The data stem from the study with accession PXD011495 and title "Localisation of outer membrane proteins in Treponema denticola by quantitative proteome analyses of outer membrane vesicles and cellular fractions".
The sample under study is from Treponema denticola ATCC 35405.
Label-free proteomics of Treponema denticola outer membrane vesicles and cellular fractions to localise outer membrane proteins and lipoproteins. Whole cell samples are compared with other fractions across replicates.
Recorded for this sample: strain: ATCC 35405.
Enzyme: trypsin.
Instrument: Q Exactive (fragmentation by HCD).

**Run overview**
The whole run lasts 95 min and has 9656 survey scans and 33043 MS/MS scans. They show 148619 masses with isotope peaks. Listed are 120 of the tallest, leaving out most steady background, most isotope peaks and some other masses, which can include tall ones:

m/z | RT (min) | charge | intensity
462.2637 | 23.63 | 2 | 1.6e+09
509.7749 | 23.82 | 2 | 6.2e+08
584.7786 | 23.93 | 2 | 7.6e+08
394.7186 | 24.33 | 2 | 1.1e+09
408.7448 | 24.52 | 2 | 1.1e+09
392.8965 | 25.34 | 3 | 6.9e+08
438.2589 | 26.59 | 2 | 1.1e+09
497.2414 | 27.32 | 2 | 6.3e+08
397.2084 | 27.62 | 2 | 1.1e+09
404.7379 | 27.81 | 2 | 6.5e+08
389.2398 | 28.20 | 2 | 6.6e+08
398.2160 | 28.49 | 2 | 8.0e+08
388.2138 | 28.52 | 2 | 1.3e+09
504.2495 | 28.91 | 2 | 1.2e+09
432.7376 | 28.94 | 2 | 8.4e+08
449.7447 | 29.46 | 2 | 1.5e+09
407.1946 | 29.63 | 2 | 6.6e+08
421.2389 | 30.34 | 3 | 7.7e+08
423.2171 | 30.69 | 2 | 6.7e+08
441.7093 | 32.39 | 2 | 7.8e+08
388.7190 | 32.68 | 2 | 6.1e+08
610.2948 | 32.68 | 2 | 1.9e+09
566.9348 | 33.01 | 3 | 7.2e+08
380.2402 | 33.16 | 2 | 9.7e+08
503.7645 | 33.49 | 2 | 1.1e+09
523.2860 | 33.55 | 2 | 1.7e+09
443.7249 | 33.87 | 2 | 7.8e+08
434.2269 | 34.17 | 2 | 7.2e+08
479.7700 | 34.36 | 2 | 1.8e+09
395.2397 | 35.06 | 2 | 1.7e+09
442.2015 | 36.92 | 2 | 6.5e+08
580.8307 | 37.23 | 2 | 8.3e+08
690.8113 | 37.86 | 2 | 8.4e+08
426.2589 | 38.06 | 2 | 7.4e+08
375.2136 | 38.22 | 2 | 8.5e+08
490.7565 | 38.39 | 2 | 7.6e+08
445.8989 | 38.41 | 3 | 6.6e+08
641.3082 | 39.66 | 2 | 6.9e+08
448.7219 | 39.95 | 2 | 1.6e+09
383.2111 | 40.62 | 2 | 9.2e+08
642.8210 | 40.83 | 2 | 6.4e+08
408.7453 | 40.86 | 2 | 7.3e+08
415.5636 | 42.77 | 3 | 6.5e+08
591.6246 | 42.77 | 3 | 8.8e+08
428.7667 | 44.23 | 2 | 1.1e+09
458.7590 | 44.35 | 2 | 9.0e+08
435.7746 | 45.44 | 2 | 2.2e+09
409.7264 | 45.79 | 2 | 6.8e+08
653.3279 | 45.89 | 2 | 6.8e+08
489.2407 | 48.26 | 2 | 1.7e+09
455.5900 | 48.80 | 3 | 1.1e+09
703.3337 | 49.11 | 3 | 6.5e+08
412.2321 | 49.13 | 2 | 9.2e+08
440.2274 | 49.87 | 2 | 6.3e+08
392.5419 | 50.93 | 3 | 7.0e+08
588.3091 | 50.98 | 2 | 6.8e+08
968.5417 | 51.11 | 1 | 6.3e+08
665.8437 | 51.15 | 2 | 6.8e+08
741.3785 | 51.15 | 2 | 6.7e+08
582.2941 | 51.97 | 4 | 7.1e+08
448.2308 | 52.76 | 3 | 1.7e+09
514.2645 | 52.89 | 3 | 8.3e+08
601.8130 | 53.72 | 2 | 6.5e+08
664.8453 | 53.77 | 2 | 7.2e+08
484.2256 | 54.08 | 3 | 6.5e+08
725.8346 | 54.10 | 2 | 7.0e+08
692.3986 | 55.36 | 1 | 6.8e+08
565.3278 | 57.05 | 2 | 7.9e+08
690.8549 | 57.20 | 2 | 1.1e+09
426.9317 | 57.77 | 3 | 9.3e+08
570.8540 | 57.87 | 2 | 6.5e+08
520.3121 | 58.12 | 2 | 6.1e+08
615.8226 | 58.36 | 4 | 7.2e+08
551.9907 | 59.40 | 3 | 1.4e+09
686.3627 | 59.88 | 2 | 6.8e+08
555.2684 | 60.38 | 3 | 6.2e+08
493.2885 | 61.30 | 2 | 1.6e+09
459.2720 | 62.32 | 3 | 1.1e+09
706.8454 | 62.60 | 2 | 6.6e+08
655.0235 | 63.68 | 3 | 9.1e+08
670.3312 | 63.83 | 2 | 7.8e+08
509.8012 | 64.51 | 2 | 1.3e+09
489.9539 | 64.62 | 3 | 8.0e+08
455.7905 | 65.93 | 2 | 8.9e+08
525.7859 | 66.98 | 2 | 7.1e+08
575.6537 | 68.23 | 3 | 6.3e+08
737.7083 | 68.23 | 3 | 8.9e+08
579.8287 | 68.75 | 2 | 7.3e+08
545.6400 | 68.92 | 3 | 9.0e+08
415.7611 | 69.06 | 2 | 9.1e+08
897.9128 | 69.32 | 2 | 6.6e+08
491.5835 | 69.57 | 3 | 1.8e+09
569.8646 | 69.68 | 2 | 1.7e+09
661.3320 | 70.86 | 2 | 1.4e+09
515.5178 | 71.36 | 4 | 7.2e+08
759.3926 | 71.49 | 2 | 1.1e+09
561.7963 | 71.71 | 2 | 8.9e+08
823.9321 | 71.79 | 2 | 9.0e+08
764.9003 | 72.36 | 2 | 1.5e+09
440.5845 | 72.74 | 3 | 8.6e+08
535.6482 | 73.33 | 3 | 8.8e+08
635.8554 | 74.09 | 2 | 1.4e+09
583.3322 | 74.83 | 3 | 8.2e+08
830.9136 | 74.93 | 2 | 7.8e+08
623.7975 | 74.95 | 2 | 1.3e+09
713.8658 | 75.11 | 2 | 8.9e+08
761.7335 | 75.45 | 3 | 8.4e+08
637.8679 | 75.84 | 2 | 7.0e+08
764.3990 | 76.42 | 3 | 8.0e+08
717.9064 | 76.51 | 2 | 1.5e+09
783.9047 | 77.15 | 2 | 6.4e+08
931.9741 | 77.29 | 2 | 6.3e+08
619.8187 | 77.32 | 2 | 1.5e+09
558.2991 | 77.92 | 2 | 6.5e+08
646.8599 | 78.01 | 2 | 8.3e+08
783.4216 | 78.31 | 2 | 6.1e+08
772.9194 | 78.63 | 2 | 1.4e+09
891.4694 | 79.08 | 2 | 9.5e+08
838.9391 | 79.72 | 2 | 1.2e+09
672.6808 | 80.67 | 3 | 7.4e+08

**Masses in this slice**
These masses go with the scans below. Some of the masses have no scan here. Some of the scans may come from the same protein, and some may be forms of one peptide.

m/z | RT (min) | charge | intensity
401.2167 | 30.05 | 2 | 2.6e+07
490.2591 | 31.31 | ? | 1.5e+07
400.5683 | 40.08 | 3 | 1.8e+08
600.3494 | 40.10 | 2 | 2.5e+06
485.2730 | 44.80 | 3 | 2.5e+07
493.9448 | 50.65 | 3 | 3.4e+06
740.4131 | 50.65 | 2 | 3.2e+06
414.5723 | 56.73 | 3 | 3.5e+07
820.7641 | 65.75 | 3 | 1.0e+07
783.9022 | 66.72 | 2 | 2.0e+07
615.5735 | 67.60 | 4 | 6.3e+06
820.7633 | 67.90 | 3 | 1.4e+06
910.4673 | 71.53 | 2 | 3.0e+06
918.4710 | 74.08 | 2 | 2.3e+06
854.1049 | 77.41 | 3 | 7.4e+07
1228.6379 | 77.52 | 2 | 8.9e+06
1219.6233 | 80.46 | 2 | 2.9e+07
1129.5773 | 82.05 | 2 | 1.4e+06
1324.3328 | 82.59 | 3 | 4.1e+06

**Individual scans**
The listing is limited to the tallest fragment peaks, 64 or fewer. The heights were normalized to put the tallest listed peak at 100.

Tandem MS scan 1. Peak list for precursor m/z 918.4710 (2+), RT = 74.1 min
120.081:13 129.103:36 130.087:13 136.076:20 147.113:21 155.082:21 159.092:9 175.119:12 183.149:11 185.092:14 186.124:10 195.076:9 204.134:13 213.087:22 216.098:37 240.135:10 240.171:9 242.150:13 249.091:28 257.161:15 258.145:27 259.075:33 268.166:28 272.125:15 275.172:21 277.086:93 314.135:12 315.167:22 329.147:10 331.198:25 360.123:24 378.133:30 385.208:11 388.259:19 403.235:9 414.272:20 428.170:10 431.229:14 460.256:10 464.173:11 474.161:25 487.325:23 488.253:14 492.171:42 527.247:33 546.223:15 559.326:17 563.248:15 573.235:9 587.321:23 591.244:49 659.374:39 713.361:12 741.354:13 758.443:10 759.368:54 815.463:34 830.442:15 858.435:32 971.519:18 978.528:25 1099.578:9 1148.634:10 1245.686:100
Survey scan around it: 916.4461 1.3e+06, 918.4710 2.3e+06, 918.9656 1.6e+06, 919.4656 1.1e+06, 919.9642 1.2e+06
Labelled peaks: 147.113 y1 +K, 275.172 y2 +Q, 388.259 y3 +I, 487.325 y4 +V, 659.374 y6 +GD, 758.443 y7 +V, 815.463 y8 +G, 978.528 y9 +Y, 1148.634 y11 +GI, 1245.686 y12 +P, 277.086 b2 +M(ox)E, 378.133 b3 +T, 591.244 b5 +NV, 129.103 y1-18, 130.087 y1-17, 257.161 y2-18, 258.145 y2-17, 213.087 b2-64, 259.075 b2-18, 314.135 b3-64, 360.123 b3-18, 474.161 b4-18, 527.247 b5-64, 573.235 b5-18, 249.091 a2, 563.248 a5, 155.082 internal PG, 216.098 internal TN, 242.150 internal IQ, 268.166 internal PGI, 272.125 internal VGD, 315.167 internal TNV, 329.147 internal GVGD, 385.208 internal GDVI, 431.229 internal PGIY, 488.253 internal PGIYG, 587.321 internal PGIYGV, 136.076 imm(Y)
Rank 1: M(ox)ETNVPGIYGVGDVIQK - fairly confident, 90%
Protein: Thioredoxin reductase (trxB, Q73PQ4)

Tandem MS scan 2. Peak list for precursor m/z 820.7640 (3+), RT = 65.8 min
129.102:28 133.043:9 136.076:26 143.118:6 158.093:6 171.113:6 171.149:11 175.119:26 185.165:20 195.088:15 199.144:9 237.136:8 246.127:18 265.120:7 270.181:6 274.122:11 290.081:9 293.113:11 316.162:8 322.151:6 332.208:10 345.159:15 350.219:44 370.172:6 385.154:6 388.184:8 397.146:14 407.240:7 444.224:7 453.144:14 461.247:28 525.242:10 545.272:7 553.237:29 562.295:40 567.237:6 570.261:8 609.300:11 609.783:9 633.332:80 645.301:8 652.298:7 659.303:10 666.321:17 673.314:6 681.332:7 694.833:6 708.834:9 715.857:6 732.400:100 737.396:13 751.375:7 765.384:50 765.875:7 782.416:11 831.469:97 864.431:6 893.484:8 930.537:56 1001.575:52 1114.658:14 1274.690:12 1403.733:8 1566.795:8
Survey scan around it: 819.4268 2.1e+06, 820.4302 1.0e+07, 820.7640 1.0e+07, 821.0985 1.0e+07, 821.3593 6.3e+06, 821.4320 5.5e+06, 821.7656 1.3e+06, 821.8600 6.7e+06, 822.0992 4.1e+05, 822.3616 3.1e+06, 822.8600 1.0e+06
Labelled peaks: 175.119 y1 +R, 461.247 y5, 562.295 y6 +T, 633.332 y7 +A, 732.400 y8 +V, 831.469 y9 +V, 930.537 y10 +V, 1001.575 y11 +A, 1114.658 y12 +L, 1274.690 y13 +C(cam), 1403.733 y14 +E, 1566.795 y15 +Y, 350.219 b3 +IVH, 407.240 b4 +G, 609.300 b6 +SD, 666.321 b7 +G, 765.384 b8 +V, 893.484 b9 +K, 673.314 b12^2 +YEC(cam), 158.093 y1-17, 316.162 y3-17, 444.224 y5-17, 545.272 y6-17, 332.208 b3-18, 185.165 a2, 737.396 a8, 143.118 internal AV-28, 171.113 internal AV, 171.149 internal VV-28, 195.088 internal HG, 199.144 internal VV, 237.136 internal VH, 246.127 internal C(cam)L-28, 265.120 internal YE-28, 270.181 internal AVV, 274.122 internal C(cam)L, 290.081 internal EC(cam), 293.113 internal YE, 345.159 internal C(cam)LA, 397.146 internal HGSD, 453.144 internal YEC(cam), 133.043 imm(C(cam)), 136.076 imm(Y)
Rank 1: IVHGSDGVKYEC(cam)LAVVVATGASAR selected as M+1 - confident, 99%
Protein: Thioredoxin reductase (trxB, Q73PQ4)

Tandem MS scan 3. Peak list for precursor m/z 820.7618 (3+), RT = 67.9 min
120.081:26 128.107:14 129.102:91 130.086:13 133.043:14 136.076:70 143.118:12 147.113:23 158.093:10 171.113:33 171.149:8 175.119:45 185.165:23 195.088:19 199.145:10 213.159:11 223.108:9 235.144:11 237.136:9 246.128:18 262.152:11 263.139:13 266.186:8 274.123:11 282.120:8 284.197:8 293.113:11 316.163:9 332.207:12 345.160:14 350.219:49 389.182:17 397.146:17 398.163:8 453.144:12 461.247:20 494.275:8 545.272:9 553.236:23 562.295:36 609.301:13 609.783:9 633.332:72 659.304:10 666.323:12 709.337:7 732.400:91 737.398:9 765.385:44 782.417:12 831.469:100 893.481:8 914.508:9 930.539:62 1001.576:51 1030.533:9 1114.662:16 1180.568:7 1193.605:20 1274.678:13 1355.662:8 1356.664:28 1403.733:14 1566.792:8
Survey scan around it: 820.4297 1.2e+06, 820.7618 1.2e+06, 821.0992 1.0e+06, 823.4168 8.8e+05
Labelled peaks: 175.119 y1 +R, 461.247 y5, 562.295 y6 +T, 633.332 y7 +A, 732.400 y8 +V, 831.469 y9 +V, 930.539 y10 +V, 1001.576 y11 +A, 1114.662 y12 +L, 1403.733 y14 +EC(cam), 1566.792 y15 +Y, 213.159 b2 +IV, 350.219 b3 +H, 494.275 b5 +GS, 609.301 b6 +D, 666.323 b7 +G, 765.385 b8 +V, 893.481 b9 +K, 158.093 y1-17, 316.163 y3-17, 545.272 y6-17, 332.207 b3-18, 185.165 a2, 737.398 a8, 143.118 internal AV-28, 171.113 internal AV, 171.149 internal VV-28, 195.088 internal HG, 199.145 internal VV, 237.136 internal VH, 246.128 internal C(cam)L-28, 274.123 internal C(cam)L, 282.120 internal HGS, 284.197 internal LAV, 293.113 internal YE, 345.160 internal C(cam)LA, 397.146 internal HGSD, 453.144 internal YEC(cam), 133.043 imm(C(cam)), 136.076 imm(Y)
Rank 1: IVHGSDGVKYEC(cam)LAVVVATGASAR selected as M+1 - confident, 99%
Protein: Thioredoxin reductase (trxB, Q73PQ4)

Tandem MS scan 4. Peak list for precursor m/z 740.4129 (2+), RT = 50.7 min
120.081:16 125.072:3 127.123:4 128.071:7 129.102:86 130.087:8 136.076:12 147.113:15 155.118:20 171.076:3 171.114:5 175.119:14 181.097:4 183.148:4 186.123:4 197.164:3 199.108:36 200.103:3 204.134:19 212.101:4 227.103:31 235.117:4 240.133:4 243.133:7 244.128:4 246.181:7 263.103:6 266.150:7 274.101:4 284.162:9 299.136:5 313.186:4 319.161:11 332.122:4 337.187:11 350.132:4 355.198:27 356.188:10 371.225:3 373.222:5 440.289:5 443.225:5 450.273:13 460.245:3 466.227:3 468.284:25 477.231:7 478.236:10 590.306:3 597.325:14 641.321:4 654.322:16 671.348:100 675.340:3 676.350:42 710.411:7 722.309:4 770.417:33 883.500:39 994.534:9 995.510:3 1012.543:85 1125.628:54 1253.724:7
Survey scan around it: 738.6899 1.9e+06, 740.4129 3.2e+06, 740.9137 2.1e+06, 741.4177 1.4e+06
Labelled peaks: 175.119 y1 +R, 373.222 y3 +PT, 671.348 y6 +PNS, 770.417 y7 +V, 883.500 y8 +L, 1012.543 y9 +E, 1125.628 y10 +I, 1253.724 y11 +K, 227.103 b2 +(+26)-AE, 355.198 b3 +K, 468.284 b4 +I, 597.325 b5 +E, 710.411 b6 +L, 443.225 y4-17, 654.322 y6-17, 994.534 y9-18, 995.510 y9-17, 337.187 b3-18, 450.273 b4-18, 199.108 a2, 440.289 a4, 212.101 internal PN, 243.133 internal IE, 299.136 internal PNS
Rank 1: (+26)-AEKIELVPNSPTR - fairly confident, 85%
Protein: Thioredoxin reductase (trxB, Q73PQ4)

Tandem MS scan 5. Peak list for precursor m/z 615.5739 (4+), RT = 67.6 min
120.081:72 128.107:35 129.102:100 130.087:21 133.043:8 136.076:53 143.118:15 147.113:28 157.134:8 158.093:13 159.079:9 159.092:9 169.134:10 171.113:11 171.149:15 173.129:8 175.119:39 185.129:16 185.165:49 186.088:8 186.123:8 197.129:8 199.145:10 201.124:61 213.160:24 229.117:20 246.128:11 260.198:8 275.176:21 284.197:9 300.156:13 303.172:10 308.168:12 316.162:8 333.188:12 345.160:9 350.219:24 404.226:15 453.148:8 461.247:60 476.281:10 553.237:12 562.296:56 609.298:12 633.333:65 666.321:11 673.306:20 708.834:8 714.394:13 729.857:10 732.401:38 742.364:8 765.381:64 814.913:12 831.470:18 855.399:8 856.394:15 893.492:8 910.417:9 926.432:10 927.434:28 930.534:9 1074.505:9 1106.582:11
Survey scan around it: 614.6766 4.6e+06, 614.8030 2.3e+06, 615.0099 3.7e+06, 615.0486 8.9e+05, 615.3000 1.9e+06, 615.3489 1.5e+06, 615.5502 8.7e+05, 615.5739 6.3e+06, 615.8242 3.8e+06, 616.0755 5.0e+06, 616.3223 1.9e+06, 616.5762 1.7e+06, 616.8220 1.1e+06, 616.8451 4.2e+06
Labelled peaks: 175.119 y1 +R, 333.188 y3 +SA, 404.226 y4 +A, 461.247 y5 +G, 562.296 y6 +T, 633.333 y7 +A, 732.401 y8 +V, 831.470 y9 +V, 930.534 y10 +V, 213.160 b2 +IV, 350.219 b3 +H, 609.298 b6 +GSD, 666.321 b7 +G, 893.492 b9 +VK, 729.857 b13^2, 814.913 b15^2 +AV, 158.093 y1-17, 316.162 y3-17, 308.168 y7-18^2, 714.394 y8-18, 185.165 a2, 143.118 internal AV-28, 157.134 internal LA-28, 171.113 internal AV, 171.149 internal VV-28, 185.129 internal LA, 199.145 internal VV, 284.197 internal LAV, 345.160 internal C(cam)LA, 133.043 imm(C(cam)), 136.076 imm(Y)
Rank 1: IVHGSDGVKYEC(cam)LAVVVATGASAR - confident, 99%
Protein: Thioredoxin reductase (trxB, Q73PQ4)

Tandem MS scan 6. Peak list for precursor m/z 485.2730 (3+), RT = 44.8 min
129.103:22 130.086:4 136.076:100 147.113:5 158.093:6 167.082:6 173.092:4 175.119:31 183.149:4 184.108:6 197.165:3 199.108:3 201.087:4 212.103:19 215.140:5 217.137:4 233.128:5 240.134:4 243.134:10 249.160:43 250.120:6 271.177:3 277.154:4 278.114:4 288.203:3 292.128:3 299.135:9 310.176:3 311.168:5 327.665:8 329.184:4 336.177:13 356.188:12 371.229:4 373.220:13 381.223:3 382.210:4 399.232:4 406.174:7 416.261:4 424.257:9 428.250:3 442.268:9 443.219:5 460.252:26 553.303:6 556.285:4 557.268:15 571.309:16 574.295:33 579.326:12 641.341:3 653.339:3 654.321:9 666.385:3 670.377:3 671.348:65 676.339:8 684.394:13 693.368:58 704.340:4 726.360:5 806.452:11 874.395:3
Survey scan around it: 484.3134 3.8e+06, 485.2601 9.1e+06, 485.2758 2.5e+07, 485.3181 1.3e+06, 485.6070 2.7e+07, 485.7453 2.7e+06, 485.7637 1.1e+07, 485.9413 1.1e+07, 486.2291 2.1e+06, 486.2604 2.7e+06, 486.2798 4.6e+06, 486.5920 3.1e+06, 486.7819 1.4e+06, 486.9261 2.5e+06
Compared with scan 4, the neutral mass is about 26.01 Da lighter. The peaks in common include scan 4's y1, y3 and y6. Shifted by that mass: scan 4's b2 to 201.087, b3 to 329.184, b4 to 442.268, b5 to 571.309, b6 to 684.394.
Labelled peaks: 175.119 y1 +R, 373.220 y3 +PT, 460.252 y4 +S, 574.295 y5 +N, 671.348 y6 +P, 336.177 y6^2, 201.087 b2 +AE, 329.184 b3 +K, 442.268 b4 +I, 571.309 b5 +E, 684.394 b6 +L, 158.093 y1-17, 556.285 y5-18, 557.268 y5-17, 653.339 y6-18, 654.321 y6-17, 327.665 y6-17^2, 311.168 b3-18, 424.257 b4-18, 553.303 b5-18, 277.154 b5-18^2, 666.385 b6-18, 173.092 a2, 184.108 internal PN-28, 199.108 internal PT, 212.103 internal PN, 215.140 internal IE-28, 243.134 internal IE, 299.135 internal PNS, 371.229 internal EKI
Rank 1: AEKIELVPNSPTR - confident, 99%
Protein: Thioredoxin reductase (trxB, Q73PQ4)

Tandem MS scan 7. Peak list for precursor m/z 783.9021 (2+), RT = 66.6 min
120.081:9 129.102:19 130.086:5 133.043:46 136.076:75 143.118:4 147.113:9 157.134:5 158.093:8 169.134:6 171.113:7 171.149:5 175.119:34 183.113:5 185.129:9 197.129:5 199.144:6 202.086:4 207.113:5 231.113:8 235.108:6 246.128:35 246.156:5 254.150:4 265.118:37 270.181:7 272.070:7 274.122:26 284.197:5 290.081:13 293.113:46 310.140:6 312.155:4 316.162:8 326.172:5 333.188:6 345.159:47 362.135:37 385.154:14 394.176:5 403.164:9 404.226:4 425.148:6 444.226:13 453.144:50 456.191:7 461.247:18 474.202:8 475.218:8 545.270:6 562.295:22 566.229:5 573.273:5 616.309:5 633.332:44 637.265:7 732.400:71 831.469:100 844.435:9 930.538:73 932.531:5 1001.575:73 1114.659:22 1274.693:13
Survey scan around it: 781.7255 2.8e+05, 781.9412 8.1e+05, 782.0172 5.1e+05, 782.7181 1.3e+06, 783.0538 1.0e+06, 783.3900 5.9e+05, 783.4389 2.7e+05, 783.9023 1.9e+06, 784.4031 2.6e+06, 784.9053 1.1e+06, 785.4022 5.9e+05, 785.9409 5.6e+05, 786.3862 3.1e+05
Relative to scan 5, the neutral mass is about 892.48 Da lighter. Shared peaks include that scan's y3, y4, y5, y6, y7, y8, y9 and y10.
Labelled peaks: 175.119 y1 +R, 246.156 y2 +A, 333.188 y3 +S, 404.226 y4 +A, 461.247 y5 +G, 562.295 y6 +T, 633.332 y7 +A, 732.400 y8 +V, 831.469 y9 +V, 930.538 y10 +V, 1001.575 y11 +A, 1114.659 y12 +L, 1274.693 y13 +C(cam), 293.113 b2 +YE, 453.144 b3 +C(cam), 566.229 b4 +L, 637.265 b5 +A, 158.093 y1-17, 316.162 y3-17, 545.270 y6-17, 616.309 y7-17, 265.118 a2, 425.148 a3, 143.118 internal AV-28, 157.134 internal LA-28, 171.113 internal AV, 171.149 internal VV-28, 185.129 internal LA, 199.144 internal VV, 246.128 internal C(cam)L-28, 270.181 internal AVV, 272.070 internal EC(cam)-18, 274.122 internal C(cam)L, 284.197 internal LAV, 290.081 internal EC(cam), 345.159 internal C(cam)LA, 385.154 internal EC(cam)L-18, 403.164 internal EC(cam)L, 444.226 internal C(cam)LAV, 474.202 internal EC(cam)LA, 133.043 imm(C(cam)), 136.076 imm(Y)
Rank 1: YEC(cam)LAVVVATGASAR - confident, 99%
Protein: Thioredoxin reductase (trxB, Q73PQ4)

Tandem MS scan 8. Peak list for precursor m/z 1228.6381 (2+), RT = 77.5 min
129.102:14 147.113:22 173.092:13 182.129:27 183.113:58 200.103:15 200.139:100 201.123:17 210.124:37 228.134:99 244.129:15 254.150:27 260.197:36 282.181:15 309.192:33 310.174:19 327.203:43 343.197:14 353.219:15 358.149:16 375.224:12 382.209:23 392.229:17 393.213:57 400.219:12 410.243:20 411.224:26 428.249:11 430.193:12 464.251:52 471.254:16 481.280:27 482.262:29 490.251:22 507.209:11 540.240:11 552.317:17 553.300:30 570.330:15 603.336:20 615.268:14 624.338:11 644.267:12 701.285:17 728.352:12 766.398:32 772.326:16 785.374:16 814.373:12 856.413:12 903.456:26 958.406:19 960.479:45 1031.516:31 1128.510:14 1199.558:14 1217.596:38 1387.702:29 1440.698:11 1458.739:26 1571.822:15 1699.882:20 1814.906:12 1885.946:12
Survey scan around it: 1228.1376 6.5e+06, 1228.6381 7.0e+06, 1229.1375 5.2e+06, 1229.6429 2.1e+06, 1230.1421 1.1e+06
Labelled peaks: 147.113 y1 +K, 260.197 y2 +I, 375.224 y3 +D, 490.251 y4 +D, 603.336 y5 +I, 766.398 y6 +Y, 903.456 y7 +H, 960.479 y8 +G, 1031.516 y9 +A, 1217.596 y10 +W, 1387.702 y12 +GI, 1458.739 y13 +A, 1571.822 y14 +L, 1699.882 y16 +GA, 1814.906 y17 +D, 1885.946 y18 +A, 228.134 b2 +QV, 327.203 b3 +V, 428.249 b4 +T, 570.330 b6 +AA, 129.102 y1-18, 210.124 b2-18, 309.192 b3-18, 310.174 b3-17, 410.243 b4-18, 411.224 b4-17, 481.280 b5-18, 482.262 b5-17, 552.317 b6-18, 553.300 b6-17, 624.338 b7-17, 200.139 a2, 173.092 internal TA, 183.113 internal VT-18, 201.123 internal VT, 244.129 internal TAA, 343.197 internal VTAA, 358.149 internal GHY, 507.209 internal YIDD
Rank 1: QVVTAAADGALAGIWAGHYIDDIK selected as M+1 - confident, 99%
Protein: Thioredoxin reductase (trxB, Q73PQ4)

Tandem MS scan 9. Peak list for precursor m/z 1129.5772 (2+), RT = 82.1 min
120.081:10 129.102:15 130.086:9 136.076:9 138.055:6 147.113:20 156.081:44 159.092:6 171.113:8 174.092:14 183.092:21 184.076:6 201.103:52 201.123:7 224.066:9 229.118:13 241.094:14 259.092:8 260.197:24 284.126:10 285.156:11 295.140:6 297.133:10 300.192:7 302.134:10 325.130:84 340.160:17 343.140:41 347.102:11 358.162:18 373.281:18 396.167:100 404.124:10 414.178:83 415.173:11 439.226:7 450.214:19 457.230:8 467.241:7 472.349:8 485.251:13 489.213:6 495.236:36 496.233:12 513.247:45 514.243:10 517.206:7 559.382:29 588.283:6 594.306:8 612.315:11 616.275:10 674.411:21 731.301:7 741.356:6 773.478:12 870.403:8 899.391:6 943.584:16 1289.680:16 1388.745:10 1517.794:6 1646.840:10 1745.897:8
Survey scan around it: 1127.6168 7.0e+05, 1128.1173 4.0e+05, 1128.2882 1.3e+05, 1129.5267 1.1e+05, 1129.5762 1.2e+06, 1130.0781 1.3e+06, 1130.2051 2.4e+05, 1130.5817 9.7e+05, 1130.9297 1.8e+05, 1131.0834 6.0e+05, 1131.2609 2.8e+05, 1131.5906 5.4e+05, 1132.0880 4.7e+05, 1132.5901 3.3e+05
Labelled peaks: 147.113 y1 +K, 260.197 y2 +L, 373.281 y3 +I, 472.349 y4 +V, 559.382 y5 +S, 674.411 y6 +D, 773.478 y7 +V, 943.584 y9 +GL, 1289.680 y12 +C(cam)GE, 1388.745 y13 +V, 1517.794 y14 +E, 1646.840 y15 +E, 1745.897 y16 +V, 343.140 b2 +(ac)-WN, 414.178 b3 +A, 513.247 b4 +V, 612.315 b5 +V, 741.356 b6 +E, 870.403 b7 +E, 129.102 y1-18, 130.086 y1-17, 325.130 b2-18, 396.167 b3-18, 495.236 b4-18, 594.306 b5-18, 201.103 a1, 485.251 a4, 171.113 internal AV, 201.123 internal VE-28, 229.118 internal VE, 259.092 internal EE, 284.126 internal VDS-18, 285.156 internal NAV, 300.192 internal SVI, 302.134 internal VDS, 347.102 internal C(cam)GE, 358.162 internal VEE, 404.124 internal C(cam)GEG, 457.230 internal VVEE, 159.092 imm(W)
Rank 1: (ac)-WNAVVEEVC(cam)GEGLVDSVILK - fairly confident, 90%
Protein: Thioredoxin reductase (trxB, Q73PQ4)

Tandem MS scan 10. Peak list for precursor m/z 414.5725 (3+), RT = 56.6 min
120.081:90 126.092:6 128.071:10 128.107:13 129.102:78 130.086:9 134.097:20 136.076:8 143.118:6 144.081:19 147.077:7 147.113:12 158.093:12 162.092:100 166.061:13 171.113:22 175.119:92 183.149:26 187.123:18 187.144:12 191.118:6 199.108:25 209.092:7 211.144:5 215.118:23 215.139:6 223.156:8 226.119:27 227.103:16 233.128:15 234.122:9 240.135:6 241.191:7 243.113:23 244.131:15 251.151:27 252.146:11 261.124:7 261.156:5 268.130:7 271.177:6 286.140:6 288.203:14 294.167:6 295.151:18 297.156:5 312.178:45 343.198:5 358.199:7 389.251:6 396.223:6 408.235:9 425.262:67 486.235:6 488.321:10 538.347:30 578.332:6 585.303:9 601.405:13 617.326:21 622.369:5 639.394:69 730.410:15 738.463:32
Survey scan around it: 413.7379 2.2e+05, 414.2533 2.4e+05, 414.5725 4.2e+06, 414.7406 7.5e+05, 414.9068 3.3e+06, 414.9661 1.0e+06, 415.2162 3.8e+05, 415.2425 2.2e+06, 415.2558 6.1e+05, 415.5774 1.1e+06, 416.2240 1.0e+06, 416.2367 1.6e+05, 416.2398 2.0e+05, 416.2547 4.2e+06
Labelled peaks: 175.119 y1 +R, 312.178 y2 +H, 425.262 y3 +I, 538.347 y4 +I, 639.394 y5 +T, 738.463 y6 +V, 261.124 b2 +(ac)-FA, 158.093 y1-17, 294.167 y2-18, 295.151 y2-17, 408.235 y3-17, 622.369 y5-17, 243.113 b2-18, 486.235 b4-18, 585.303 b5-18, 162.092 a1, 233.128 a2, 187.144 internal TI-28, 215.139 internal TI, 223.156 internal IH-28, 244.131 internal DK, 251.151 internal IH, 343.198 internal DKV, 120.081 imm(F)
Rank 1: (ac)-FADKVTIIHR - fairly confident, 85%
Protein: Thioredoxin reductase (trxB, Q73PQ4)

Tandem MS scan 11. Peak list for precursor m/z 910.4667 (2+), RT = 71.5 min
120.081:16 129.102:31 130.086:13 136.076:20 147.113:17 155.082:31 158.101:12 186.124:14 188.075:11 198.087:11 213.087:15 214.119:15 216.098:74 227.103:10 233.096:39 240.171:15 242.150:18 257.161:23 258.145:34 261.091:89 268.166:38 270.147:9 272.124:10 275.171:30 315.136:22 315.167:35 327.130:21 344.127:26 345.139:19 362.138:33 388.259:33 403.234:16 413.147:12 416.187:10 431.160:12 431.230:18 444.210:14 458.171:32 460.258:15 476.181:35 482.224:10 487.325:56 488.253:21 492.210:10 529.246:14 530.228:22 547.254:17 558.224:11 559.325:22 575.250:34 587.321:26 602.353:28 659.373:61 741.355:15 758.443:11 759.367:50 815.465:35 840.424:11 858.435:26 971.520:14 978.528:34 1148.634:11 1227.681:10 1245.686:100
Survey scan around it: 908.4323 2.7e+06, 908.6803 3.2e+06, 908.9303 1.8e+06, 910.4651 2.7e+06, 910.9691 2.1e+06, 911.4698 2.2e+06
Against scan 1, this peptide measures about 16.01 Da lighter. The peaks in common include scan 1's y3, y4, y6, y7, y8, y9, y11 and y12.
Labelled peaks: 147.113 y1 +K, 275.171 y2 +Q, 388.259 y3 +I, 487.325 y4 +V, 602.353 y5 +D, 659.373 y6 +G, 758.443 y7 +V, 815.465 y8 +G, 978.528 y9 +Y, 1148.634 y11 +GI, 1245.686 y12 +P, 261.091 b2 +ME, 362.138 b3 +T, 476.181 b4 +N, 575.250 b5 +V, 129.102 y1-18, 130.086 y1-17, 257.161 y2-18, 258.145 y2-17, 1227.681 y12-18, 344.127 b3-18, 458.171 b4-18, 558.224 b5-17, 233.096 a2, 547.254 a5, 155.082 internal PG, 186.124 internal NV-28, 198.087 internal TN-18, 214.119 internal NV, 216.098 internal TN, 242.150 internal IQ, 268.166 internal PGI, 272.124 internal VGD, 315.167 internal TNV, 327.130 internal ETN-18, 345.139 internal ETN, 431.230 internal PGIY, 444.210 internal ETNV, 488.253 internal PGIYG, 587.321 internal PGIYGV, 136.076 imm(Y)
Rank 1: METNVPGIYGVGDVIQK - confident, 99%
Protein: Thioredoxin reductase (trxB, Q73PQ4)

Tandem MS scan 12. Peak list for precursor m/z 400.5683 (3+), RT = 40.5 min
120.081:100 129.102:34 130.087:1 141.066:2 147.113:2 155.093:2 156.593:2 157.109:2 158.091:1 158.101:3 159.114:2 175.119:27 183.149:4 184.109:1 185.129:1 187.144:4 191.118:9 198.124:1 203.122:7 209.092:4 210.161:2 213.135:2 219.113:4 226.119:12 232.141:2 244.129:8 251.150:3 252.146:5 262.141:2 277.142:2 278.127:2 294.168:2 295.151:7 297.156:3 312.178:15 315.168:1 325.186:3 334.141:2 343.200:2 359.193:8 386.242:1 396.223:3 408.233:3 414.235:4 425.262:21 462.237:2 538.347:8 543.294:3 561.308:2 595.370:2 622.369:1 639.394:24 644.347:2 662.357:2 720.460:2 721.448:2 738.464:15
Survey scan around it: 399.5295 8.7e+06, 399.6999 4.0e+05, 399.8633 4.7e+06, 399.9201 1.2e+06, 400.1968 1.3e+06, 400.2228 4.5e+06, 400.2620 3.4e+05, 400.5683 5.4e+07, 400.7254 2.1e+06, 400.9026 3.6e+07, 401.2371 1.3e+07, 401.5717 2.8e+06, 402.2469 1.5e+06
Compared with scan 10, the neutral mass is about 42.01 Da lighter. Shared peaks include that scan's y1, y2, y3, y4, y5 and y6. Moved by the same mass: scan 10's b2 to 219.113.
Labelled peaks: 175.119 y1 +R, 312.178 y2 +H, 156.593 y2^2, 425.262 y3 +I, 213.135 y3^2, 538.347 y4 +I, 639.394 y5 +T, 738.464 y6 +V, 219.113 b2 +FA, 334.141 b3 +D, 462.237 b4 +K, 561.308 b5 +V, 662.357 b6 +T, 157.109 y1-18, 158.091 y1-17, 294.168 y2-18, 295.151 y2-17, 408.233 y3-17, 622.369 y5-17, 720.460 y6-18, 543.294 b5-18, 644.347 b6-18, 191.118 a2, 244.129 internal DK, 251.150 internal IH, 315.168 internal ADK, 343.200 internal DKV, 414.235 internal ADKV, 120.081 imm(F)
Rank 1: FADKVTIIHR - confident, 99%
Protein: Thioredoxin reductase (trxB, Q73PQ4)

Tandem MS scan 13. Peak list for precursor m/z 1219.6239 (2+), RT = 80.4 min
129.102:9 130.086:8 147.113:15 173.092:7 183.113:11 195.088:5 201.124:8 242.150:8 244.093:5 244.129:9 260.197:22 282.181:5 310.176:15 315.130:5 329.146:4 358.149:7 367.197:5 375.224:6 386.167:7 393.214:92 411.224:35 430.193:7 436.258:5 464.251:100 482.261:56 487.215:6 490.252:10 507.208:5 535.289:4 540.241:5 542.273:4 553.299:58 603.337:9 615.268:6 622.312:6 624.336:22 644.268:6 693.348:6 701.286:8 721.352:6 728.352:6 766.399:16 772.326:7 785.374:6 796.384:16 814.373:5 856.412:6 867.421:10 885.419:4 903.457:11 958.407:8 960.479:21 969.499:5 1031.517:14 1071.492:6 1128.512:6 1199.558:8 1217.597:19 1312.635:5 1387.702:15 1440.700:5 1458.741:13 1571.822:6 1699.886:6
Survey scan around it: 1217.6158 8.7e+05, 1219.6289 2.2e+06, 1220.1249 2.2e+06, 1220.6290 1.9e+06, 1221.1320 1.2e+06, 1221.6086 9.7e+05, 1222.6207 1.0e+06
Labelled peaks: 147.113 y1 +K, 260.197 y2 +I, 375.224 y3 +D, 490.252 y4 +D, 603.337 y5 +I, 766.399 y6 +Y, 903.457 y7 +H, 960.479 y8 +G, 1031.517 y9 +A, 1217.597 y10 +W, 1387.702 y12 +GI, 1458.741 y13 +A, 1571.822 y14 +L, 1699.886 y16 +GA, 310.176 b3 +(pyro)-QVV, 411.224 b4 +T, 482.261 b5 +A, 553.299 b6 +A, 624.336 b7 +A, 796.384 b9 +DG, 867.421 b10 +A, 129.102 y1-18, 130.086 y1-17, 393.214 b4-18, 464.251 b5-18, 535.289 b6-18, 721.352 b8-18, 183.113 a2, 282.181 a3, 173.092 internal TA, 195.088 internal GH, 201.124 internal VT, 242.150 internal GAL, 244.093 internal ADG, 244.129 internal TAA, 315.130 internal AADG, 329.146 internal AAAD, 358.149 internal GHY, 507.208 internal YIDD
Rank 1: (pyro)-QVVTAAADGALAGIWAGHYIDDIK - confident, 99%
Protein: Thioredoxin reductase (trxB, Q73PQ4)

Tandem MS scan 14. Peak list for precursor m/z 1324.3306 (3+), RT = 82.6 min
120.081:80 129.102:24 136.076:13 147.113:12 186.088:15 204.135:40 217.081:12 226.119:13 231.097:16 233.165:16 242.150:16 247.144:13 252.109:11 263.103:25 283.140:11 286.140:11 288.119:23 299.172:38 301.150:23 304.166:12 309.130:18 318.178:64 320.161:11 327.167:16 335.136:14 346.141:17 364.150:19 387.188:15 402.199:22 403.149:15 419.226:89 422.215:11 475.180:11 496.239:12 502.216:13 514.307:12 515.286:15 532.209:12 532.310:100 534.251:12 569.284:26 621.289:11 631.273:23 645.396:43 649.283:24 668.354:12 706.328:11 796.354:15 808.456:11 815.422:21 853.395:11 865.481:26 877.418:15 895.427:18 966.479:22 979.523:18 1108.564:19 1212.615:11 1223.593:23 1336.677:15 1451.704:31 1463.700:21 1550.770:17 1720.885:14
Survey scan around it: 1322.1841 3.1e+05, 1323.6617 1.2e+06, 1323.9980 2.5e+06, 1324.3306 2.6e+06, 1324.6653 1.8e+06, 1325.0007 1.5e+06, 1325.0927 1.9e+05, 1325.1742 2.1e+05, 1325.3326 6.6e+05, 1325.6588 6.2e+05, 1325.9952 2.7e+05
Labelled peaks: 147.113 y1 +K, 204.135 y2 +G, 318.178 y3 +N, 419.226 y4 +T, 532.310 y5 +L, 645.396 y6 +I, 808.456 y7 +Y, 865.481 y8 +G, 979.523 y9 +N, 1108.564 y10 +E, 1223.593 y11 +D, 1336.677 y12 +L, 1451.704 y13 +D, 1550.770 y14 +V, 1720.885 y16 +GL, 263.103 b2 +FD, 364.150 b3 +T, 649.283 b6 +EGV, 796.354 b7 +F, 895.427 b8 +V, 1463.700 b13, 129.102 y1-18, 301.150 y3-17, 402.199 y4-17, 515.286 y5-17, 346.141 b3-18, 475.180 b4-18, 532.209 b5-18, 631.273 b6-18, 877.418 b8-18, 621.289 a6, 186.088 internal QG, 217.081 internal DT, 226.119 internal PQ, 231.097 internal TE, 242.150 internal IQ, 247.144 internal VF, 252.109 internal HN, 286.140 internal EGV, 288.119 internal TEG, 299.172 internal IQG, 304.166 internal GVF, 309.130 internal GHN, 320.161 internal TAF, 327.167 internal PQT, 335.136 internal NGY, 387.188 internal TEGV, 403.149 internal DTEG, 422.215 internal IGHN, 120.081 imm(F), 136.076 imm(Y)
Rank 1: FDTEGVFVFIGHNPQTAFIQGLVDLDENGYILTNGK selected as M+2 - fairly confident, 95%
Protein: Thioredoxin reductase (trxB, Q73PQ4)

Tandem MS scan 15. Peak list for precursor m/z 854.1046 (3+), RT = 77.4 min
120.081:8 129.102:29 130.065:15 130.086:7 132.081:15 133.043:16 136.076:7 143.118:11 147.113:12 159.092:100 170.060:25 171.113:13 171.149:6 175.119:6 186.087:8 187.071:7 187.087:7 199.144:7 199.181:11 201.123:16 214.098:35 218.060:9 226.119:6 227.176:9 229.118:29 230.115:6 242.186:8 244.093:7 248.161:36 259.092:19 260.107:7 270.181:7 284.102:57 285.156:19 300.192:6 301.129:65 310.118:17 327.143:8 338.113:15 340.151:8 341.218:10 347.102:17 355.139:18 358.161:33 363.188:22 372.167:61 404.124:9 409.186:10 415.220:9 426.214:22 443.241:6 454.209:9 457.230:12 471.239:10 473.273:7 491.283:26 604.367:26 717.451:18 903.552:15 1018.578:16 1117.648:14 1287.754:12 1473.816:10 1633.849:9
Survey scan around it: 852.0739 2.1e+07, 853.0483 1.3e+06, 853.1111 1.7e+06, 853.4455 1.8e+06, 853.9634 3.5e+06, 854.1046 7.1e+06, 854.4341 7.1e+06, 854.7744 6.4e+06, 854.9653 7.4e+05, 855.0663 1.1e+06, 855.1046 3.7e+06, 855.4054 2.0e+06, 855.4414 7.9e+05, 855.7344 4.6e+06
Labelled peaks: 147.113 y1 +K, 248.161 y2 +T, 363.188 y3 +D, 491.283 y4 +K, 604.367 y5 +L, 717.451 y6 +I, 903.552 y8 +SV, 1018.578 y9 +D, 1117.648 y10 +V, 1287.754 y12 +GL, 1473.816 y14 +GE, 1633.849 y15 +C(cam), 301.129 b2 +WN, 372.167 b3 +A, 471.239 b4 +V, 129.102 y1-18, 130.086 y1-17, 473.273 y4-18, 284.102 b2-17, 355.139 b3-17, 454.209 b4-17, 443.241 a4, 143.118 internal AV-28, 171.113 internal AV, 171.149 internal VV-28, 186.087 internal NA, 187.071 internal GE, 199.144 internal VV, 199.181 internal IL-28, 201.123 internal VE-28, 218.060 internal C(cam)G, 227.176 internal IL, 229.118 internal VE, 242.186 internal LK, 244.093 internal GEG, 259.092 internal EE, 260.107 internal VC(cam), 270.181 internal AVV, 285.156 internal NAV, 300.192 internal SVI, 340.151 internal VEE-18, 347.102 internal C(cam)GE, 358.161 internal VEE, 404.124 internal C(cam)GEG, 415.220 internal LVDS, 457.230 internal VVEE, 133.043 imm(C(cam)), 159.092 imm(W)
Rank 1: WNAVVEEVC(cam)GEGLVDSVILKDTK - confident, 99%
Protein: Thioredoxin reductase (trxB, Q73PQ4)

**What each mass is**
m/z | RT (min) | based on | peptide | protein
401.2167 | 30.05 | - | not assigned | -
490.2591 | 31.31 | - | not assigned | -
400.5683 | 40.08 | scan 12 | FADKVTIIHR | trxB
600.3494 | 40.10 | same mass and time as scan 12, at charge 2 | FADKVTIIHR | trxB
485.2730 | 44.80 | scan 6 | AEKIELVPNSPTR | trxB
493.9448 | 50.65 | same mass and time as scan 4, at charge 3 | (+26)-AEKIELVPNSPTR | trxB
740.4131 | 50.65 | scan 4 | (+26)-AEKIELVPNSPTR | trxB
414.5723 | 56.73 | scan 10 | (ac)-FADKVTIIHR | trxB
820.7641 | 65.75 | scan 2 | IVHGSDGVKYEC(cam)LAVVVATGASAR selected as M+1 | trxB
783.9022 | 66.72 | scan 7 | YEC(cam)LAVVVATGASAR | trxB
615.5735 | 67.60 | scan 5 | IVHGSDGVKYEC(cam)LAVVVATGASAR | trxB
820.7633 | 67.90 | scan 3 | IVHGSDGVKYEC(cam)LAVVVATGASAR selected as M+1 | trxB
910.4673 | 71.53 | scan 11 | METNVPGIYGVGDVIQK | trxB
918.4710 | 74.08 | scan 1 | M(ox)ETNVPGIYGVGDVIQK | trxB
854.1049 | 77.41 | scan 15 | WNAVVEEVC(cam)GEGLVDSVILKDTK | trxB
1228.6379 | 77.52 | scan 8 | QVVTAAADGALAGIWAGHYIDDIK selected as M+1 | trxB
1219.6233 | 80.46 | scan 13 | (pyro)-QVVTAAADGALAGIWAGHYIDDIK | trxB
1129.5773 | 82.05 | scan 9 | (ac)-WNAVVEEVC(cam)GEGLVDSVILK | trxB
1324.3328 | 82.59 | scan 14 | FDTEGVFVFIGHNPQTAFIQGLVDLDENGYILTNGK selected as M+2 | trxB

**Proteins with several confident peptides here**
- Scans 1, 2, 3, 4, 5, 6, 7, 8, 9, 10, 11, 12, 13, 14 and 15: 9 peptides of Thioredoxin reductase (trxB, Q73PQ4). These scans cover residues 83-119, 169-178, 202-224, 231-283 and 287-310 of its 317 residues.